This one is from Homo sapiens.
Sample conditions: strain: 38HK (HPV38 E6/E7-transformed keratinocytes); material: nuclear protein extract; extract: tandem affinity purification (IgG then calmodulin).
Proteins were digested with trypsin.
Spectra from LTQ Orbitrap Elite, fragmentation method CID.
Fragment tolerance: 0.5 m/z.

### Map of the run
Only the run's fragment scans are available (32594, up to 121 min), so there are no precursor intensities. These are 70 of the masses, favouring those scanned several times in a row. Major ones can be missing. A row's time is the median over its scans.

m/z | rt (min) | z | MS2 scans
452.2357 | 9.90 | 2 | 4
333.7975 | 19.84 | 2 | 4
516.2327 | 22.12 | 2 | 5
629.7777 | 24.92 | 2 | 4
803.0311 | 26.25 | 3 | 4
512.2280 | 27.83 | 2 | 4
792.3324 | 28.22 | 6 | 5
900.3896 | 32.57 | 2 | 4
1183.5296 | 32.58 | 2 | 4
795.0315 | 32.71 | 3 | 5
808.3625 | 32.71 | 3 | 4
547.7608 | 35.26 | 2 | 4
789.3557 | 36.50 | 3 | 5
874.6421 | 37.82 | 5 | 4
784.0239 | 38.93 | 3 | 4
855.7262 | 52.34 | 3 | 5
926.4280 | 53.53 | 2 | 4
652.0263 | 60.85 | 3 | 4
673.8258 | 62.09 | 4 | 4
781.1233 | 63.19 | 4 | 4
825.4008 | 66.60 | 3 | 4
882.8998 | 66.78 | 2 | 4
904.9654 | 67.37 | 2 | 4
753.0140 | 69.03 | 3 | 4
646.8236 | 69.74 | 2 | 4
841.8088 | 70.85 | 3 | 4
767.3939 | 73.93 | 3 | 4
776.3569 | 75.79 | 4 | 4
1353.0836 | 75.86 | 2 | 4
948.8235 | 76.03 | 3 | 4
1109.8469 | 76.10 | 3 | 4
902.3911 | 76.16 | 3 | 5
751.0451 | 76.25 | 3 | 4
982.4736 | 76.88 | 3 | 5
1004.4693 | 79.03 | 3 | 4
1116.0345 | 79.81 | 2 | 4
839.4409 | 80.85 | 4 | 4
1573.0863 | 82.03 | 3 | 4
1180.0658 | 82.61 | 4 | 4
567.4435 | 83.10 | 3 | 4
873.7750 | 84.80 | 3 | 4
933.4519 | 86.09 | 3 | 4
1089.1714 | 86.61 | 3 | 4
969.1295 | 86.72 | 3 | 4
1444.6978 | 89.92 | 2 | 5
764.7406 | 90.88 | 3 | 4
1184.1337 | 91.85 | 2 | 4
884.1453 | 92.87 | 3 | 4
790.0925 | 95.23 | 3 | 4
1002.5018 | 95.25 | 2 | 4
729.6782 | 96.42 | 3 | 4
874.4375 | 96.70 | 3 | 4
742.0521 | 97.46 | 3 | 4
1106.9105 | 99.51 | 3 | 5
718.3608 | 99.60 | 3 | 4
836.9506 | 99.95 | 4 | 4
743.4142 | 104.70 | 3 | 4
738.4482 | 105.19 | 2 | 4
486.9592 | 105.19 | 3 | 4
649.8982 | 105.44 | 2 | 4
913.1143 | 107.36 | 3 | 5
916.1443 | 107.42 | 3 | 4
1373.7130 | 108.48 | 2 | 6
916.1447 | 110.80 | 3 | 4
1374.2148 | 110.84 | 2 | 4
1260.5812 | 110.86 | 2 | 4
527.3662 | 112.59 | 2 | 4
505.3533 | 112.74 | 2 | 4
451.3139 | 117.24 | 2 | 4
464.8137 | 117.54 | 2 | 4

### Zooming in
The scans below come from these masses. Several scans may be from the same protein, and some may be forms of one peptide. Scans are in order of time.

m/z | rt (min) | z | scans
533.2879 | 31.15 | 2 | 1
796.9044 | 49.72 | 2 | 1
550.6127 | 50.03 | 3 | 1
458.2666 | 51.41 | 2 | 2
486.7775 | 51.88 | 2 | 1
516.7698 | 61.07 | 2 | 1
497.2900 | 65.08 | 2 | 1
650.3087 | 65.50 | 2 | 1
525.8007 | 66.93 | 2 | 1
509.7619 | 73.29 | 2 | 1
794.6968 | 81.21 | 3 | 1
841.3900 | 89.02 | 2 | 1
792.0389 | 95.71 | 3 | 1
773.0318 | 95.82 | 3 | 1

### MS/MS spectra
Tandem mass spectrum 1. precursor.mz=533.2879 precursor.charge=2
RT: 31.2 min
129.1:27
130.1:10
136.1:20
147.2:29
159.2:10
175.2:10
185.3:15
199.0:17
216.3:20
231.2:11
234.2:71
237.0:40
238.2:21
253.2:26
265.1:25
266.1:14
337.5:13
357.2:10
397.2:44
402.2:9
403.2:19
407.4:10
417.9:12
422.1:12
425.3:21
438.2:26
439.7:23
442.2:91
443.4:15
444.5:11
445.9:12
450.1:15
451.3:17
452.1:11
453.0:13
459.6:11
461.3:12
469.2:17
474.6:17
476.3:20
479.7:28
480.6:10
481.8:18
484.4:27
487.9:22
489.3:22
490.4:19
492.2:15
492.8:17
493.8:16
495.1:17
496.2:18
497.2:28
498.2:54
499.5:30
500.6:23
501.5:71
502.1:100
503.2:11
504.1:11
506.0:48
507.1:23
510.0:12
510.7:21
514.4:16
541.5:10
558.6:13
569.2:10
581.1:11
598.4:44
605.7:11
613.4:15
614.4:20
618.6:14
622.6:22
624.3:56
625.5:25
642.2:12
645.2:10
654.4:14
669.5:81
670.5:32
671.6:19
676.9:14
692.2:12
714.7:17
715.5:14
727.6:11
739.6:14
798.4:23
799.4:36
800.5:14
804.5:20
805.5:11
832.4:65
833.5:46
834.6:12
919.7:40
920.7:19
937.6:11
Plausible peptides:
1. [Carbamidomethyl]-LRDVGAYSK (35%)
2. LRD[Carbamidomethyl]VGAYSK (30%)
Positional isomers that this scan does not fully resolve.
From: Plectin (PLEC, Q15149), if the peptide is right
Matched peaks for the leading candidate:
ion	m/z
y1	147.2
y2	234.2
y3	397.2
y6	624.3
y7	739.6
b3	442.2
b4	541.5
b5	598.4
b6	669.5
b7	832.4
b8	919.7
b3-NH3	425.3
imm. Y	136.1
b3 isotope	443.4
y6 isotope	625.5
b6 isotope	670.5
b8 isotope	920.7

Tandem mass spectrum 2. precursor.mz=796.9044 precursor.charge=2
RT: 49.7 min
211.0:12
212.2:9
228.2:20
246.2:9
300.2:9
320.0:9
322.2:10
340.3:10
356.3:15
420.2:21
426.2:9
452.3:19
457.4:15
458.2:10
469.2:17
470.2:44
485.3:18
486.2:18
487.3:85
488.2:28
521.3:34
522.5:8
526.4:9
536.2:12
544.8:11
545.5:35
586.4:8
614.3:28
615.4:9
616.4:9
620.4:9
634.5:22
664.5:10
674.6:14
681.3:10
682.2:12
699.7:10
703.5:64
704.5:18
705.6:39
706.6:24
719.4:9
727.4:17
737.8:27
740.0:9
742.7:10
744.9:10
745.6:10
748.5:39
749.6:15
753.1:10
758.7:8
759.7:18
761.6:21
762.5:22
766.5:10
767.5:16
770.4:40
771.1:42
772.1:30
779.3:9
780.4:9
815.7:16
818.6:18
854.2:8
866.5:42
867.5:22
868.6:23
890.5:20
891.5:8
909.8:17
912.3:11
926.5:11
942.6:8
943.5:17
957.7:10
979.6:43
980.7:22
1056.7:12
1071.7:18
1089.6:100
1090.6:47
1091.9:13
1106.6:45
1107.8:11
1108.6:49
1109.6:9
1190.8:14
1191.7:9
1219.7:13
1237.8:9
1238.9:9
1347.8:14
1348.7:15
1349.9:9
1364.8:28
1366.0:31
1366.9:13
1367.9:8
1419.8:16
Plausible peptides:
1. ARQEELYSELQAR (99%)
From: Plectin (PLEC, Q15149)
Matched peaks:
ion	m/z
y2	246.2
y4	487.3
y5	616.4
y6	703.5
y7	866.5
y8	979.6
y9	1108.6
y10	1237.8
y12²⁺	761.6
b2	228.2
b3	356.3
b4	485.3
b5	614.3
b6	727.4
b7	890.5
b9	1106.6
b10	1219.7
y11-NH3	1348.7
a4	457.4
a5	586.4
y4 isotope	488.2
b5 isotope	615.4
y6 isotope	704.5
y7 isotope	867.5
b7 isotope	891.5
y8 isotope	980.7
b9 isotope	1107.8
y9 isotope	1109.6

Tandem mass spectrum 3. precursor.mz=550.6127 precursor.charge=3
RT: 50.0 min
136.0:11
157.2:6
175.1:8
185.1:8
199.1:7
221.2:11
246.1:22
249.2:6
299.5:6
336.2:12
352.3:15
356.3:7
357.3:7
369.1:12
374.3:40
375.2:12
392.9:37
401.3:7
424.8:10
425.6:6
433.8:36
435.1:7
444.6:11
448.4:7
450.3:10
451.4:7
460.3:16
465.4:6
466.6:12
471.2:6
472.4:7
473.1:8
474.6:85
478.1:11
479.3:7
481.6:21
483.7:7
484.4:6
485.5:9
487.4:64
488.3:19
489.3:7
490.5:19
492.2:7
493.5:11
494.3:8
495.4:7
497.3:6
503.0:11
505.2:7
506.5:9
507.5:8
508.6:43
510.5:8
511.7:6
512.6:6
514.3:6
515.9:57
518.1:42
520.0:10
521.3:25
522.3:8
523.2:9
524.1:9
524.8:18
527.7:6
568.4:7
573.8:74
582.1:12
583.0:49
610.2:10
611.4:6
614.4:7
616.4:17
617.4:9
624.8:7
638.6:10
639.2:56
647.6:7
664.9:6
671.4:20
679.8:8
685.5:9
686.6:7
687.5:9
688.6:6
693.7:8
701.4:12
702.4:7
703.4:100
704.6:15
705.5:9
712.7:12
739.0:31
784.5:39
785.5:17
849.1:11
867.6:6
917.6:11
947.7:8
Plausible peptides:
1. ARQEE[Carbamidomethyl]LYSELQAR (35%)
2. [Carbamidomethyl]-ARQEELYSELQAR (35%)
3. ARQE[Carbamidomethyl]ELYSELQAR (20%)
Positional isomers that this scan does not fully resolve.
From: Plectin (PLEC, Q15149)
Matched peaks for the leading candidate:
ion	m/z
y1	175.1
y2	246.1
y3	374.3
y4	487.4
y5	616.4
y6²⁺	352.3
y7²⁺	433.8
y8²⁺	490.5
b5	671.4
b5²⁺	336.2
b6	784.5
b6²⁺	392.9
b7²⁺	474.6
b8²⁺	518.1
b10²⁺	639.2
y1-H2O	157.2
y3 isotope	375.2
y4 isotope	488.3
y5 isotope	617.4
b6 isotope	785.5

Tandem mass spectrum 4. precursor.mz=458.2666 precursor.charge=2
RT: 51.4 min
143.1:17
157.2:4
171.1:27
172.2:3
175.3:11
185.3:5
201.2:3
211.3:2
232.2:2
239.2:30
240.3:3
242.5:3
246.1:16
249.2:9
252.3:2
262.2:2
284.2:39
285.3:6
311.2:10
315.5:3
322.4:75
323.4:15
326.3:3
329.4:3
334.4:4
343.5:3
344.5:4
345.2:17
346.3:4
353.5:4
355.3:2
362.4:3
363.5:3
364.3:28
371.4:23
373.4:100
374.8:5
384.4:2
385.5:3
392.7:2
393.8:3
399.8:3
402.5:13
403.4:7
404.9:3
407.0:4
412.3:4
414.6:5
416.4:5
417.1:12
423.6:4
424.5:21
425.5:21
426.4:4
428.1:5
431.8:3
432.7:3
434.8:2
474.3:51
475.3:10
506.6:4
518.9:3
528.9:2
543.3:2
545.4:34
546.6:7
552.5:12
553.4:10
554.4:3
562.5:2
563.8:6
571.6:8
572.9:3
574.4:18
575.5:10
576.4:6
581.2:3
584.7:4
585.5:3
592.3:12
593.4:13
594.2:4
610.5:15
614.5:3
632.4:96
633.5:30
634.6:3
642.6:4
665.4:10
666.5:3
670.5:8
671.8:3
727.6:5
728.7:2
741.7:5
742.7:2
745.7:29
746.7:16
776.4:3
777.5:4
Plausible peptides:
1. GLLSAEVAR (99%)
From: Plectin (PLEC, Q15149)
Matched peaks:
ion	m/z
y1	175.3
y2	246.1
y3	345.2
y4	474.3
y5	545.4
y6	632.4
y7²⁺	373.4
b2	171.1
b3	284.2
b7	670.5
a2	143.1
y4 isotope	475.3
y5 isotope	546.6
y6 isotope	633.5

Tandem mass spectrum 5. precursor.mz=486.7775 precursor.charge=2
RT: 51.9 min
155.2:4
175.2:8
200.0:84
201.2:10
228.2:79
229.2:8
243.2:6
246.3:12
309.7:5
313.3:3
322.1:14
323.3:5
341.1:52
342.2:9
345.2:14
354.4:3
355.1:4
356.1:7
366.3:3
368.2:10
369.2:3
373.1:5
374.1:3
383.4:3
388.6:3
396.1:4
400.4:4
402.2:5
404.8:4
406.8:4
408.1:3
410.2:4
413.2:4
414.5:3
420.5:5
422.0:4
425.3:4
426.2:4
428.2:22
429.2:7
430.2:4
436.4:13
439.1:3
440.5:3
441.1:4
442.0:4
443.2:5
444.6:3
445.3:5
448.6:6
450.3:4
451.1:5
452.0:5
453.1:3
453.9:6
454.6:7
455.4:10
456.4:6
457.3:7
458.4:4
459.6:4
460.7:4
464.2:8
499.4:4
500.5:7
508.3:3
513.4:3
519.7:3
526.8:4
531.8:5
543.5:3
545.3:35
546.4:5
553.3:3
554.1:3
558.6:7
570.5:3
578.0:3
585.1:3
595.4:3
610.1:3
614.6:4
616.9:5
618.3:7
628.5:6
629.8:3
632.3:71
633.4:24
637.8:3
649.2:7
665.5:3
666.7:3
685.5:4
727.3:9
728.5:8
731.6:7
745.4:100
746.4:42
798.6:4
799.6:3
Relative to scan 4, this peptide measures about 57.02 Da heavier. Shared peaks include that scan's y2, y3, y5 and y6. Shifted by that mass: that scan's b2 to 228.2, b3 to 341.1, b7 to 727.3.
Plausible peptides:
1. [Carbamidomethyl]-GLLSAEVAR (65%)
From: Plectin (PLEC, Q15149), if the peptide is right
Matched peaks:
ion	m/z
y2	246.3
y3	345.2
y5	545.3
y6	632.3
y7	745.4
b2	228.2
b3	341.1
b4	428.2
b7	727.3
y4-NH3	457.3
a2	200.0
b4 isotope	429.2
y5 isotope	546.4
y6 isotope	633.4
y7 isotope	746.4

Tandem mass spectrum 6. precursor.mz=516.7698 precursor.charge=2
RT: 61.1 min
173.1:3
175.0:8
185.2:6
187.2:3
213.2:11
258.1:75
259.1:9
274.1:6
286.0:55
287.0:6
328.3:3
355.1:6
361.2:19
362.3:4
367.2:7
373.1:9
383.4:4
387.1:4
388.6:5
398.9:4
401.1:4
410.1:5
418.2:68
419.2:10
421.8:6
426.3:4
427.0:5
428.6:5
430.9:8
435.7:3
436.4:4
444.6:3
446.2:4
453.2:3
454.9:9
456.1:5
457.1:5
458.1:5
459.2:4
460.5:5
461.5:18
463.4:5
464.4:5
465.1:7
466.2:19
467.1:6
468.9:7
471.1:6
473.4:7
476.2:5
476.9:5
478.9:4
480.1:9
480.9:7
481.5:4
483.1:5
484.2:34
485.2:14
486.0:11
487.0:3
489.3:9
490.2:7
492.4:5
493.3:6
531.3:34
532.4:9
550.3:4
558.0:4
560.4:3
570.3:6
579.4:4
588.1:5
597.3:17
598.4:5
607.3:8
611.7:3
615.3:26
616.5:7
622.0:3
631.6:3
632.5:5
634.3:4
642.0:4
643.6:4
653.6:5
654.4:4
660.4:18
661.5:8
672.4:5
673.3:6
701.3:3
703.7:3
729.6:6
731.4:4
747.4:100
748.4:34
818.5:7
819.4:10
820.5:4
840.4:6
Plausible peptides:
1. [Carbamidomethyl]-DLSELGSVR (75%)
2. D[Carbamidomethyl]LSELGSVR (10%)
Positional isomers that this scan does not fully resolve.
From: Plectin (PLEC, Q15149)
Matched peaks for the leading candidate:
ion	m/z
y1	175.0
y2	274.1
y3	361.2
y4	418.2
y5	531.3
y6	660.4
y7	747.4
y8²⁺	430.9
b2	286.0
b3	373.1
b5	615.3
b6	672.4
b3-H2O	355.1
b4-H2O	484.2
b5-H2O	597.3
b8-H2O	840.4
a2	258.1
y3 isotope	362.3
y4 isotope	419.2
b4-H2O isotope	485.2
y5 isotope	532.4
b5-H2O isotope	598.4
y6 isotope	661.5
y7 isotope	748.4

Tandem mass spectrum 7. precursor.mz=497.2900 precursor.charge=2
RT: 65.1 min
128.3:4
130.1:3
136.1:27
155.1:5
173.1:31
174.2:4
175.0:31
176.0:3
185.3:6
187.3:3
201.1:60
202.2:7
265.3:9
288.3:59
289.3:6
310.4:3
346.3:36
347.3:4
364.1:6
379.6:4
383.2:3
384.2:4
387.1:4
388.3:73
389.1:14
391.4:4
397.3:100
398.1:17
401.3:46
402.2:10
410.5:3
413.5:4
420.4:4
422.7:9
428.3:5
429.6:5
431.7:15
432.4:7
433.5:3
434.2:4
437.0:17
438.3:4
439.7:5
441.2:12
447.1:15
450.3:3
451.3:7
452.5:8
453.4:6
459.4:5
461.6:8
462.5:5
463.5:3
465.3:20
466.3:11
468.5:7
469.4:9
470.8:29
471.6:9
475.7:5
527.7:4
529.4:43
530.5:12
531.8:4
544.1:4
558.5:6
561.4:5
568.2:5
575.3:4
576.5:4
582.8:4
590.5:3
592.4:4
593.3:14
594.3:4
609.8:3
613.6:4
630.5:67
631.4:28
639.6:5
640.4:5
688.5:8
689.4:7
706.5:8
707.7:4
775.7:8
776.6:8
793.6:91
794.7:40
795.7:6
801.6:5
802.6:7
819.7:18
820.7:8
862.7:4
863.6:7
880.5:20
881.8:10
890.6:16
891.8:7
Plausible peptides:
1. LSYTQLLR (99%)
From: Plectin (PLEC, Q15149)
Matched peaks:
ion	m/z
y1	175.0
y2	288.3
y3	401.3
y4	529.4
y4²⁺	265.3
y5	630.5
y6	793.6
y6²⁺	397.3
y7	880.5
b2	201.1
b4	465.3
b5	593.3
b6	706.5
b5-H2O	575.3
b6-H2O	688.5
a2	173.1
imm. Y	136.1
y3 isotope	402.2
y4 isotope	530.5
b5 isotope	594.3
y5 isotope	631.4
b6 isotope	707.7
y6 isotope	794.7

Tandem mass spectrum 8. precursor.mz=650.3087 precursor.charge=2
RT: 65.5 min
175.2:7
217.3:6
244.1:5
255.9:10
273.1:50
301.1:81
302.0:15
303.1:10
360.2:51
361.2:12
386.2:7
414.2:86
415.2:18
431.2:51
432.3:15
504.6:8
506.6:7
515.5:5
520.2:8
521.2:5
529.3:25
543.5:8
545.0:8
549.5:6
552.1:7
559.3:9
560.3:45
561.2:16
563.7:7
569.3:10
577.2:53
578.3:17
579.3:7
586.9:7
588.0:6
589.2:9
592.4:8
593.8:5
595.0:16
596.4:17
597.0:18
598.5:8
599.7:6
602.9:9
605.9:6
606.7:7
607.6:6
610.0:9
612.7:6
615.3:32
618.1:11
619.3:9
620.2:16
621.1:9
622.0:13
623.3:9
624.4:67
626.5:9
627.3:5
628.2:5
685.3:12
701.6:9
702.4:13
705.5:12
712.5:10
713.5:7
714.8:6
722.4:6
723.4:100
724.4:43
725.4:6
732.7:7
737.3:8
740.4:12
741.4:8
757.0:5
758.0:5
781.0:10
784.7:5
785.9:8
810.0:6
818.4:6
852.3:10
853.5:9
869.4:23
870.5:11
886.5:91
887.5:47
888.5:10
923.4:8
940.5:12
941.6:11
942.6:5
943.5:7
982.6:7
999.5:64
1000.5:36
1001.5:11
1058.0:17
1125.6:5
Plausible peptides:
1. [Carbamidomethyl]-GWLYYEAGQR (70%)
From: Plectin (PLEC, Q15149), if the peptide is right
Matched peaks:
ion	m/z
y1	175.2
y3	360.2
y4	431.2
y5	560.3
y6	723.4
y7	886.5
y8	999.5
b2	301.1
b3	414.2
b4	577.2
b5	740.4
b6	869.4
b7	940.5
b9	1125.6
y8-NH3	982.6
b4-H2O	559.3
b5-H2O	722.4
a2	273.1
a3	386.2
y3 isotope	361.2
b3 isotope	415.2
y4 isotope	432.3
y5 isotope	561.2
b4 isotope	578.3
y6 isotope	724.4
b6 isotope	870.5
y7 isotope	887.5
y8 isotope	1000.5

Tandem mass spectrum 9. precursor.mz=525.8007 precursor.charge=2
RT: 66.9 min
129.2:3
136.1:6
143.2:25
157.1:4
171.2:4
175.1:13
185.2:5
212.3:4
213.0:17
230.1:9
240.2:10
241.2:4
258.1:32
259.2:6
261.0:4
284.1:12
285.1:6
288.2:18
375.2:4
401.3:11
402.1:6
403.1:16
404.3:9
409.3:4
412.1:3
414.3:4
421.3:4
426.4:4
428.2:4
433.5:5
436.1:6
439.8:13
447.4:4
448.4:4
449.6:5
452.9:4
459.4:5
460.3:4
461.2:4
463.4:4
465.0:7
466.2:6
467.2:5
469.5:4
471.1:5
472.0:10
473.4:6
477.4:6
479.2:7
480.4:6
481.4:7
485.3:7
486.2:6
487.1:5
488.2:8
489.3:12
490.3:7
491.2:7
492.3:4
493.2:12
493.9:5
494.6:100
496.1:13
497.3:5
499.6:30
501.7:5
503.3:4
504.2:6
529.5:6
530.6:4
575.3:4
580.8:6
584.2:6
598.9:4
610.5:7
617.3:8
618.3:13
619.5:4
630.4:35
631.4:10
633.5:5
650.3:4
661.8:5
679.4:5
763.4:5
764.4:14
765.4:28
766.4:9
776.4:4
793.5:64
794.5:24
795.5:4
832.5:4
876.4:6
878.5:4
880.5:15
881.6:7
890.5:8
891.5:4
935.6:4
Compared with scan 7, the neutral mass is about 57.02 Da heavier. Shared peaks include scan 7's y1, y2, y3, y5, y6 and y7. Moved by the same mass: that scan's b2 to 258.1, b5 to 650.3, b6 to 763.4.
Plausible peptides:
1. [Carbamidomethyl]-LSYTQLLR (80%)
From: Plectin (PLEC, Q15149), if the peptide is right
Matched peaks:
ion	m/z
y1	175.1
y2	288.2
y3	401.3
y5	630.4
y6	793.5
y7	880.5
b1	171.2
b2	258.1
b3	421.3
b5	650.3
b6	763.4
b7	876.4
b2-H2O	240.2
b3-H2O	403.1
b4-H2O	504.2
a1	143.2
a2	230.1
imm. Y	136.1
y5 isotope	631.4
y6 isotope	794.5
y7 isotope	881.6

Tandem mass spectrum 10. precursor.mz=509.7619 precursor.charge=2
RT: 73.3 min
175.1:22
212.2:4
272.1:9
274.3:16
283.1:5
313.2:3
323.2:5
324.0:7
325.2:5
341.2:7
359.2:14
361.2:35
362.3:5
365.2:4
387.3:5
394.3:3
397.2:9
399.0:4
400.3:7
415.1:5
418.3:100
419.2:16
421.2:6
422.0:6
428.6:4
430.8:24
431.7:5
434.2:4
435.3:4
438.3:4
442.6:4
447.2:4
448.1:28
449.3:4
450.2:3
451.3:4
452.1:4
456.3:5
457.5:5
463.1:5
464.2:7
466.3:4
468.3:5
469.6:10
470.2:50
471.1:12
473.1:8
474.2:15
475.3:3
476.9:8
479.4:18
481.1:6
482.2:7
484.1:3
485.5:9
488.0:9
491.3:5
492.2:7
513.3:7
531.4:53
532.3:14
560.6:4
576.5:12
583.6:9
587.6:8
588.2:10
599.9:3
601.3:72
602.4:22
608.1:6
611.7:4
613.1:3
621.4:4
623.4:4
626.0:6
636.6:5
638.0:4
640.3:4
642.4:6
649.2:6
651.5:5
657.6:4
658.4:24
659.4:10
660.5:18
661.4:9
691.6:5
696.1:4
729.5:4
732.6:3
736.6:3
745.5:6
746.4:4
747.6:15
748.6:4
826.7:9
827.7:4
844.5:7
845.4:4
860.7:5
Plausible peptides:
1. [Carbamyl]-DLSELGSVR (90%)
From: Plectin (PLEC, Q15149)
Matched peaks:
ion	m/z
y1	175.1
y2	274.3
y3	361.2
y4	418.3
y5	531.4
y6	660.5
y7	747.6
y8²⁺	430.8
b2	272.1
b3	359.2
b5	601.3
b6	658.4
b7	745.5
b8	844.5
y4-H2O	400.3
y6-H2O	642.4
b3-H2O	341.2
b4-H2O	470.2
b6-H2O	640.3
y3 isotope	362.3
y4 isotope	419.2
b4-H2O isotope	471.1
y5 isotope	532.3
b5 isotope	602.4
b6 isotope	659.4
y6 isotope	661.4
y7 isotope	748.6
b8 isotope	845.4

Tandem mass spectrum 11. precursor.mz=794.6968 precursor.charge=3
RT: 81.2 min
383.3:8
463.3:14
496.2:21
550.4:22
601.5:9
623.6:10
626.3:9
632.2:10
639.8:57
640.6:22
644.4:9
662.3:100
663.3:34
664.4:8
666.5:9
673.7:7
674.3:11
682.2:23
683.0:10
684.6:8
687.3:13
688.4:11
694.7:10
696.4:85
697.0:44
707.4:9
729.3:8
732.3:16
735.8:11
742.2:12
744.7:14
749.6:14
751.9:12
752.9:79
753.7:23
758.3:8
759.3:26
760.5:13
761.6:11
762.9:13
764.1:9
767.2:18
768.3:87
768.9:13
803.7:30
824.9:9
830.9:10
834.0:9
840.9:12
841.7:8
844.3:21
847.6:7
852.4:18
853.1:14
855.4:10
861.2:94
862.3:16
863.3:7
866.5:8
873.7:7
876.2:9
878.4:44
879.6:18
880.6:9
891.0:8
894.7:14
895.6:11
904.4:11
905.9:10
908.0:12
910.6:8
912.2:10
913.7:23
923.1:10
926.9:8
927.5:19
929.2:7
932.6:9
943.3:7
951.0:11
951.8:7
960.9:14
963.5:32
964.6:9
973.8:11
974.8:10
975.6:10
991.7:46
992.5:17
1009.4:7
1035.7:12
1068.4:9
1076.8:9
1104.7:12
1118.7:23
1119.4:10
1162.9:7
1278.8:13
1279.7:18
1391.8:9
Plausible peptides:
1. [Carbamidomethyl]-RGLFDEEMNEILTDPSDDTK (45%)
2. RGLFDEEM[Carbamidomethyl]NEILTDPSDDTK (10%)
3. RGLFDE[Carbamidomethyl]EMNEILTDPSDDTK (5%)
Positional isomers that this scan does not fully resolve.
From: Plectin (PLEC, Q15149), if the peptide is right
Matched peaks for the leading candidate:
ion	m/z
y6	662.3
y8	878.4
y9	991.7
y10	1104.7
y12²⁺	674.3
y16²⁺	926.9
b7	904.4
b8	1035.7
b10²⁺	639.8
b11²⁺	696.4
b12²⁺	752.9
b13²⁺	803.7
b14²⁺	861.2
b19²⁺	1118.7
y7-H2O	759.3
b6-NH3	758.3
y6 isotope	663.3
y7-H2O isotope	760.5
y8 isotope	879.6

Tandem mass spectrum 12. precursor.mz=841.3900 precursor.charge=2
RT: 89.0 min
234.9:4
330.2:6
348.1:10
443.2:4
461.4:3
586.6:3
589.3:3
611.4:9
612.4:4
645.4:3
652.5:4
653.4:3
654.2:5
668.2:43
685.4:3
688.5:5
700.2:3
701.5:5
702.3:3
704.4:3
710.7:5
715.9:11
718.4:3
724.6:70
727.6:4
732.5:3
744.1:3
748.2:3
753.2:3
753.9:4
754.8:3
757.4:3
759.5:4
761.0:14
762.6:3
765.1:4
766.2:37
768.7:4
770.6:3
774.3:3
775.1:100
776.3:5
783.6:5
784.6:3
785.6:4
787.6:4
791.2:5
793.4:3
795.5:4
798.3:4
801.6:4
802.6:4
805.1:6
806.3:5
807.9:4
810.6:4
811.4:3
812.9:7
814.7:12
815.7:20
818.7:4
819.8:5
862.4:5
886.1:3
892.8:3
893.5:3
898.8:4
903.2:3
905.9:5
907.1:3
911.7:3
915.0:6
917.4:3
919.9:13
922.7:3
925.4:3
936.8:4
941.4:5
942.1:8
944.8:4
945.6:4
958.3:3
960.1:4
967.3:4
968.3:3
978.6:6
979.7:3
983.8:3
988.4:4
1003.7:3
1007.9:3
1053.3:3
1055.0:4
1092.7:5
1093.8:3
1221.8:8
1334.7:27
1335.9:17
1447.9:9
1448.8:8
Plausible peptides:
1. RGLFDEEMNEILTD (99%)
From: Plectin (PLEC, Q15149)
Matched peaks:
ion	m/z
y3	348.1
y4	461.4
y6	704.4
b5	589.3
b6	718.4
b8	978.6
b9	1092.7
b10	1221.8
b10²⁺	611.4
b11	1334.7
b11²⁺	668.2
b12	1447.9
b12²⁺	724.6
b13²⁺	775.1
b6-NH3	701.5
b13-H2O²⁺	766.2
b8 isotope	979.7
b11 isotope	1335.9
b12 isotope	1448.8

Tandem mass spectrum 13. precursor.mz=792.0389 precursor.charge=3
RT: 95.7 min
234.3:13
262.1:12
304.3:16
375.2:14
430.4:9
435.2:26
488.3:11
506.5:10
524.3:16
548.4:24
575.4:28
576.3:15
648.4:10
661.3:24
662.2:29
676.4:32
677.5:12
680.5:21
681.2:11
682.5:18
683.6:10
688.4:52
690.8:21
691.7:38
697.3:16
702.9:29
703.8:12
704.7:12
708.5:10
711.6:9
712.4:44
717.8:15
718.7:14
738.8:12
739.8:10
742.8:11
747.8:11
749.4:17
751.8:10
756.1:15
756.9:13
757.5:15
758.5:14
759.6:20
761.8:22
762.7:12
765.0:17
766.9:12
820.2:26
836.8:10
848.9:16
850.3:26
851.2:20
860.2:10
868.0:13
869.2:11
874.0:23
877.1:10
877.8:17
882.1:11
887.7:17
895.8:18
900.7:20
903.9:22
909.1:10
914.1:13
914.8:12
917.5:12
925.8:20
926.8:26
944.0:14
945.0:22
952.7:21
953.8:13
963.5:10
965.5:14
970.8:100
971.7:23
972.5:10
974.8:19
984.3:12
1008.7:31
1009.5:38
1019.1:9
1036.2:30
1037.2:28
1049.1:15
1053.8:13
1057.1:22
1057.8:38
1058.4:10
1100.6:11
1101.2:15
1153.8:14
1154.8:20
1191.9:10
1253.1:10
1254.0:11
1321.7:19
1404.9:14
Plausible peptides:
1. [Carbamidomethyl]-GFFDPNTEENLTYLQLMER (65%)
From: Plectin (PLEC, Q15149), if the peptide is right
Matched peaks:
ion	m/z
y2	304.3
y3	435.2
y4	548.4
y5	676.4
y8	1053.8
y14²⁺	877.8
y17²⁺	1057.1
b2	262.1
b4	524.3
b8	965.5
b11	1321.7
b11²⁺	661.3
b15²⁺	914.1
b16²⁺	970.8
b17²⁺	1036.2
b18²⁺	1100.6
y5 isotope	677.5

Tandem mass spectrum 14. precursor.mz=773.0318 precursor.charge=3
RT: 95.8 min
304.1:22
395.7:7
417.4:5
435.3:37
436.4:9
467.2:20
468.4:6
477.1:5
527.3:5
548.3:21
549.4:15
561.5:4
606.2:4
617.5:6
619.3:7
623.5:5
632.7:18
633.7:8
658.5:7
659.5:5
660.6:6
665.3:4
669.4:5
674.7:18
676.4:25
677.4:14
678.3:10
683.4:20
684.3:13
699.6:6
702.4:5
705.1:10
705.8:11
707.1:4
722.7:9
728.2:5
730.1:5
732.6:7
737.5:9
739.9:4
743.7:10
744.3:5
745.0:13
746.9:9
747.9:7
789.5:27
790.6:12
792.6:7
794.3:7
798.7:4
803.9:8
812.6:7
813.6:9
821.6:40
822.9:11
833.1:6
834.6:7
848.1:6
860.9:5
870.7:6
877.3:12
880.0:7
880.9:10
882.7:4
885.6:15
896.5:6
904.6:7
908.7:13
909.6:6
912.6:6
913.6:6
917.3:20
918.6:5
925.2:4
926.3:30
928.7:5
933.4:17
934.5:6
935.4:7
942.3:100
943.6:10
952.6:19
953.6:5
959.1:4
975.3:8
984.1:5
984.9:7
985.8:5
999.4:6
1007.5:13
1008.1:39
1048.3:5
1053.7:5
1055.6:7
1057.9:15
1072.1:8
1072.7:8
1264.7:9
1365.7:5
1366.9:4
Plausible peptides:
1. GFFDPNTEENLTYLQLMER (99%)
From: Plectin (PLEC, Q15149)
Matched peaks:
ion	m/z
y2	304.1
y3	435.3
y4	548.3
y5	676.4
y6	789.5
y7	952.6
y8	1053.7
y8²⁺	527.3
y11²⁺	705.8
y15²⁺	926.3
b4	467.2
b11	1264.7
b12	1365.7
b12²⁺	683.4
b14²⁺	821.6
b15²⁺	885.6
b16²⁺	942.3
b17²⁺	1007.5
b18²⁺	1072.1
y3 isotope	436.4
y5 isotope	677.4
y6 isotope	790.6
y7 isotope	953.6
b12 isotope	1366.9

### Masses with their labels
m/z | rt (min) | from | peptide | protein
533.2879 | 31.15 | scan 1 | [Carbamidomethyl]-LRDVGAYSK (only a guess) | PLEC, if the peptide is right
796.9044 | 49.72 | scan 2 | ARQEELYSELQAR | PLEC
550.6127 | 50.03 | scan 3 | ARQEE[Carbamidomethyl]LYSELQAR (site uncertain) | PLEC
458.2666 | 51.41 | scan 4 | GLLSAEVAR | PLEC
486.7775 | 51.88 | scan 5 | [Carbamidomethyl]-GLLSAEVAR (uncertain) | PLEC, if the peptide is right
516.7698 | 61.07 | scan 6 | [Carbamidomethyl]-DLSELGSVR (site uncertain) | PLEC
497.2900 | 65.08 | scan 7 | LSYTQLLR | PLEC
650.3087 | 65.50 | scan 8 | [Carbamidomethyl]-GWLYYEAGQR (uncertain) | PLEC, if the peptide is right
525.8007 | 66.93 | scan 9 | [Carbamidomethyl]-LSYTQLLR (uncertain) | PLEC, if the peptide is right
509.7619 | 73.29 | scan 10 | [Carbamyl]-DLSELGSVR | PLEC
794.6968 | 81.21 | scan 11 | [Carbamidomethyl]-RGLFDEEMNEILTDPSDDTK (only a guess) | PLEC, if the peptide is right
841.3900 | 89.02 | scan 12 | RGLFDEEMNEILTD | PLEC
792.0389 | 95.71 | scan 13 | [Carbamidomethyl]-GFFDPNTEENLTYLQLMER (uncertain) | PLEC, if the peptide is right
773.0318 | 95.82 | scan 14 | GFFDPNTEENLTYLQLMER | PLEC

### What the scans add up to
- Scans 2, 3, 4, 6, 7, 10, 12 and 14: 6 peptides of Plectin (PLEC, Q15149). These scans cover residues 3356-3368, 3477-3485, 3850-3858, 3992-3999, 4206-4219 and 4226-4244 of its 4684 residues. Scans 1, 5, 8, 9, 11 and 13 may belong here too.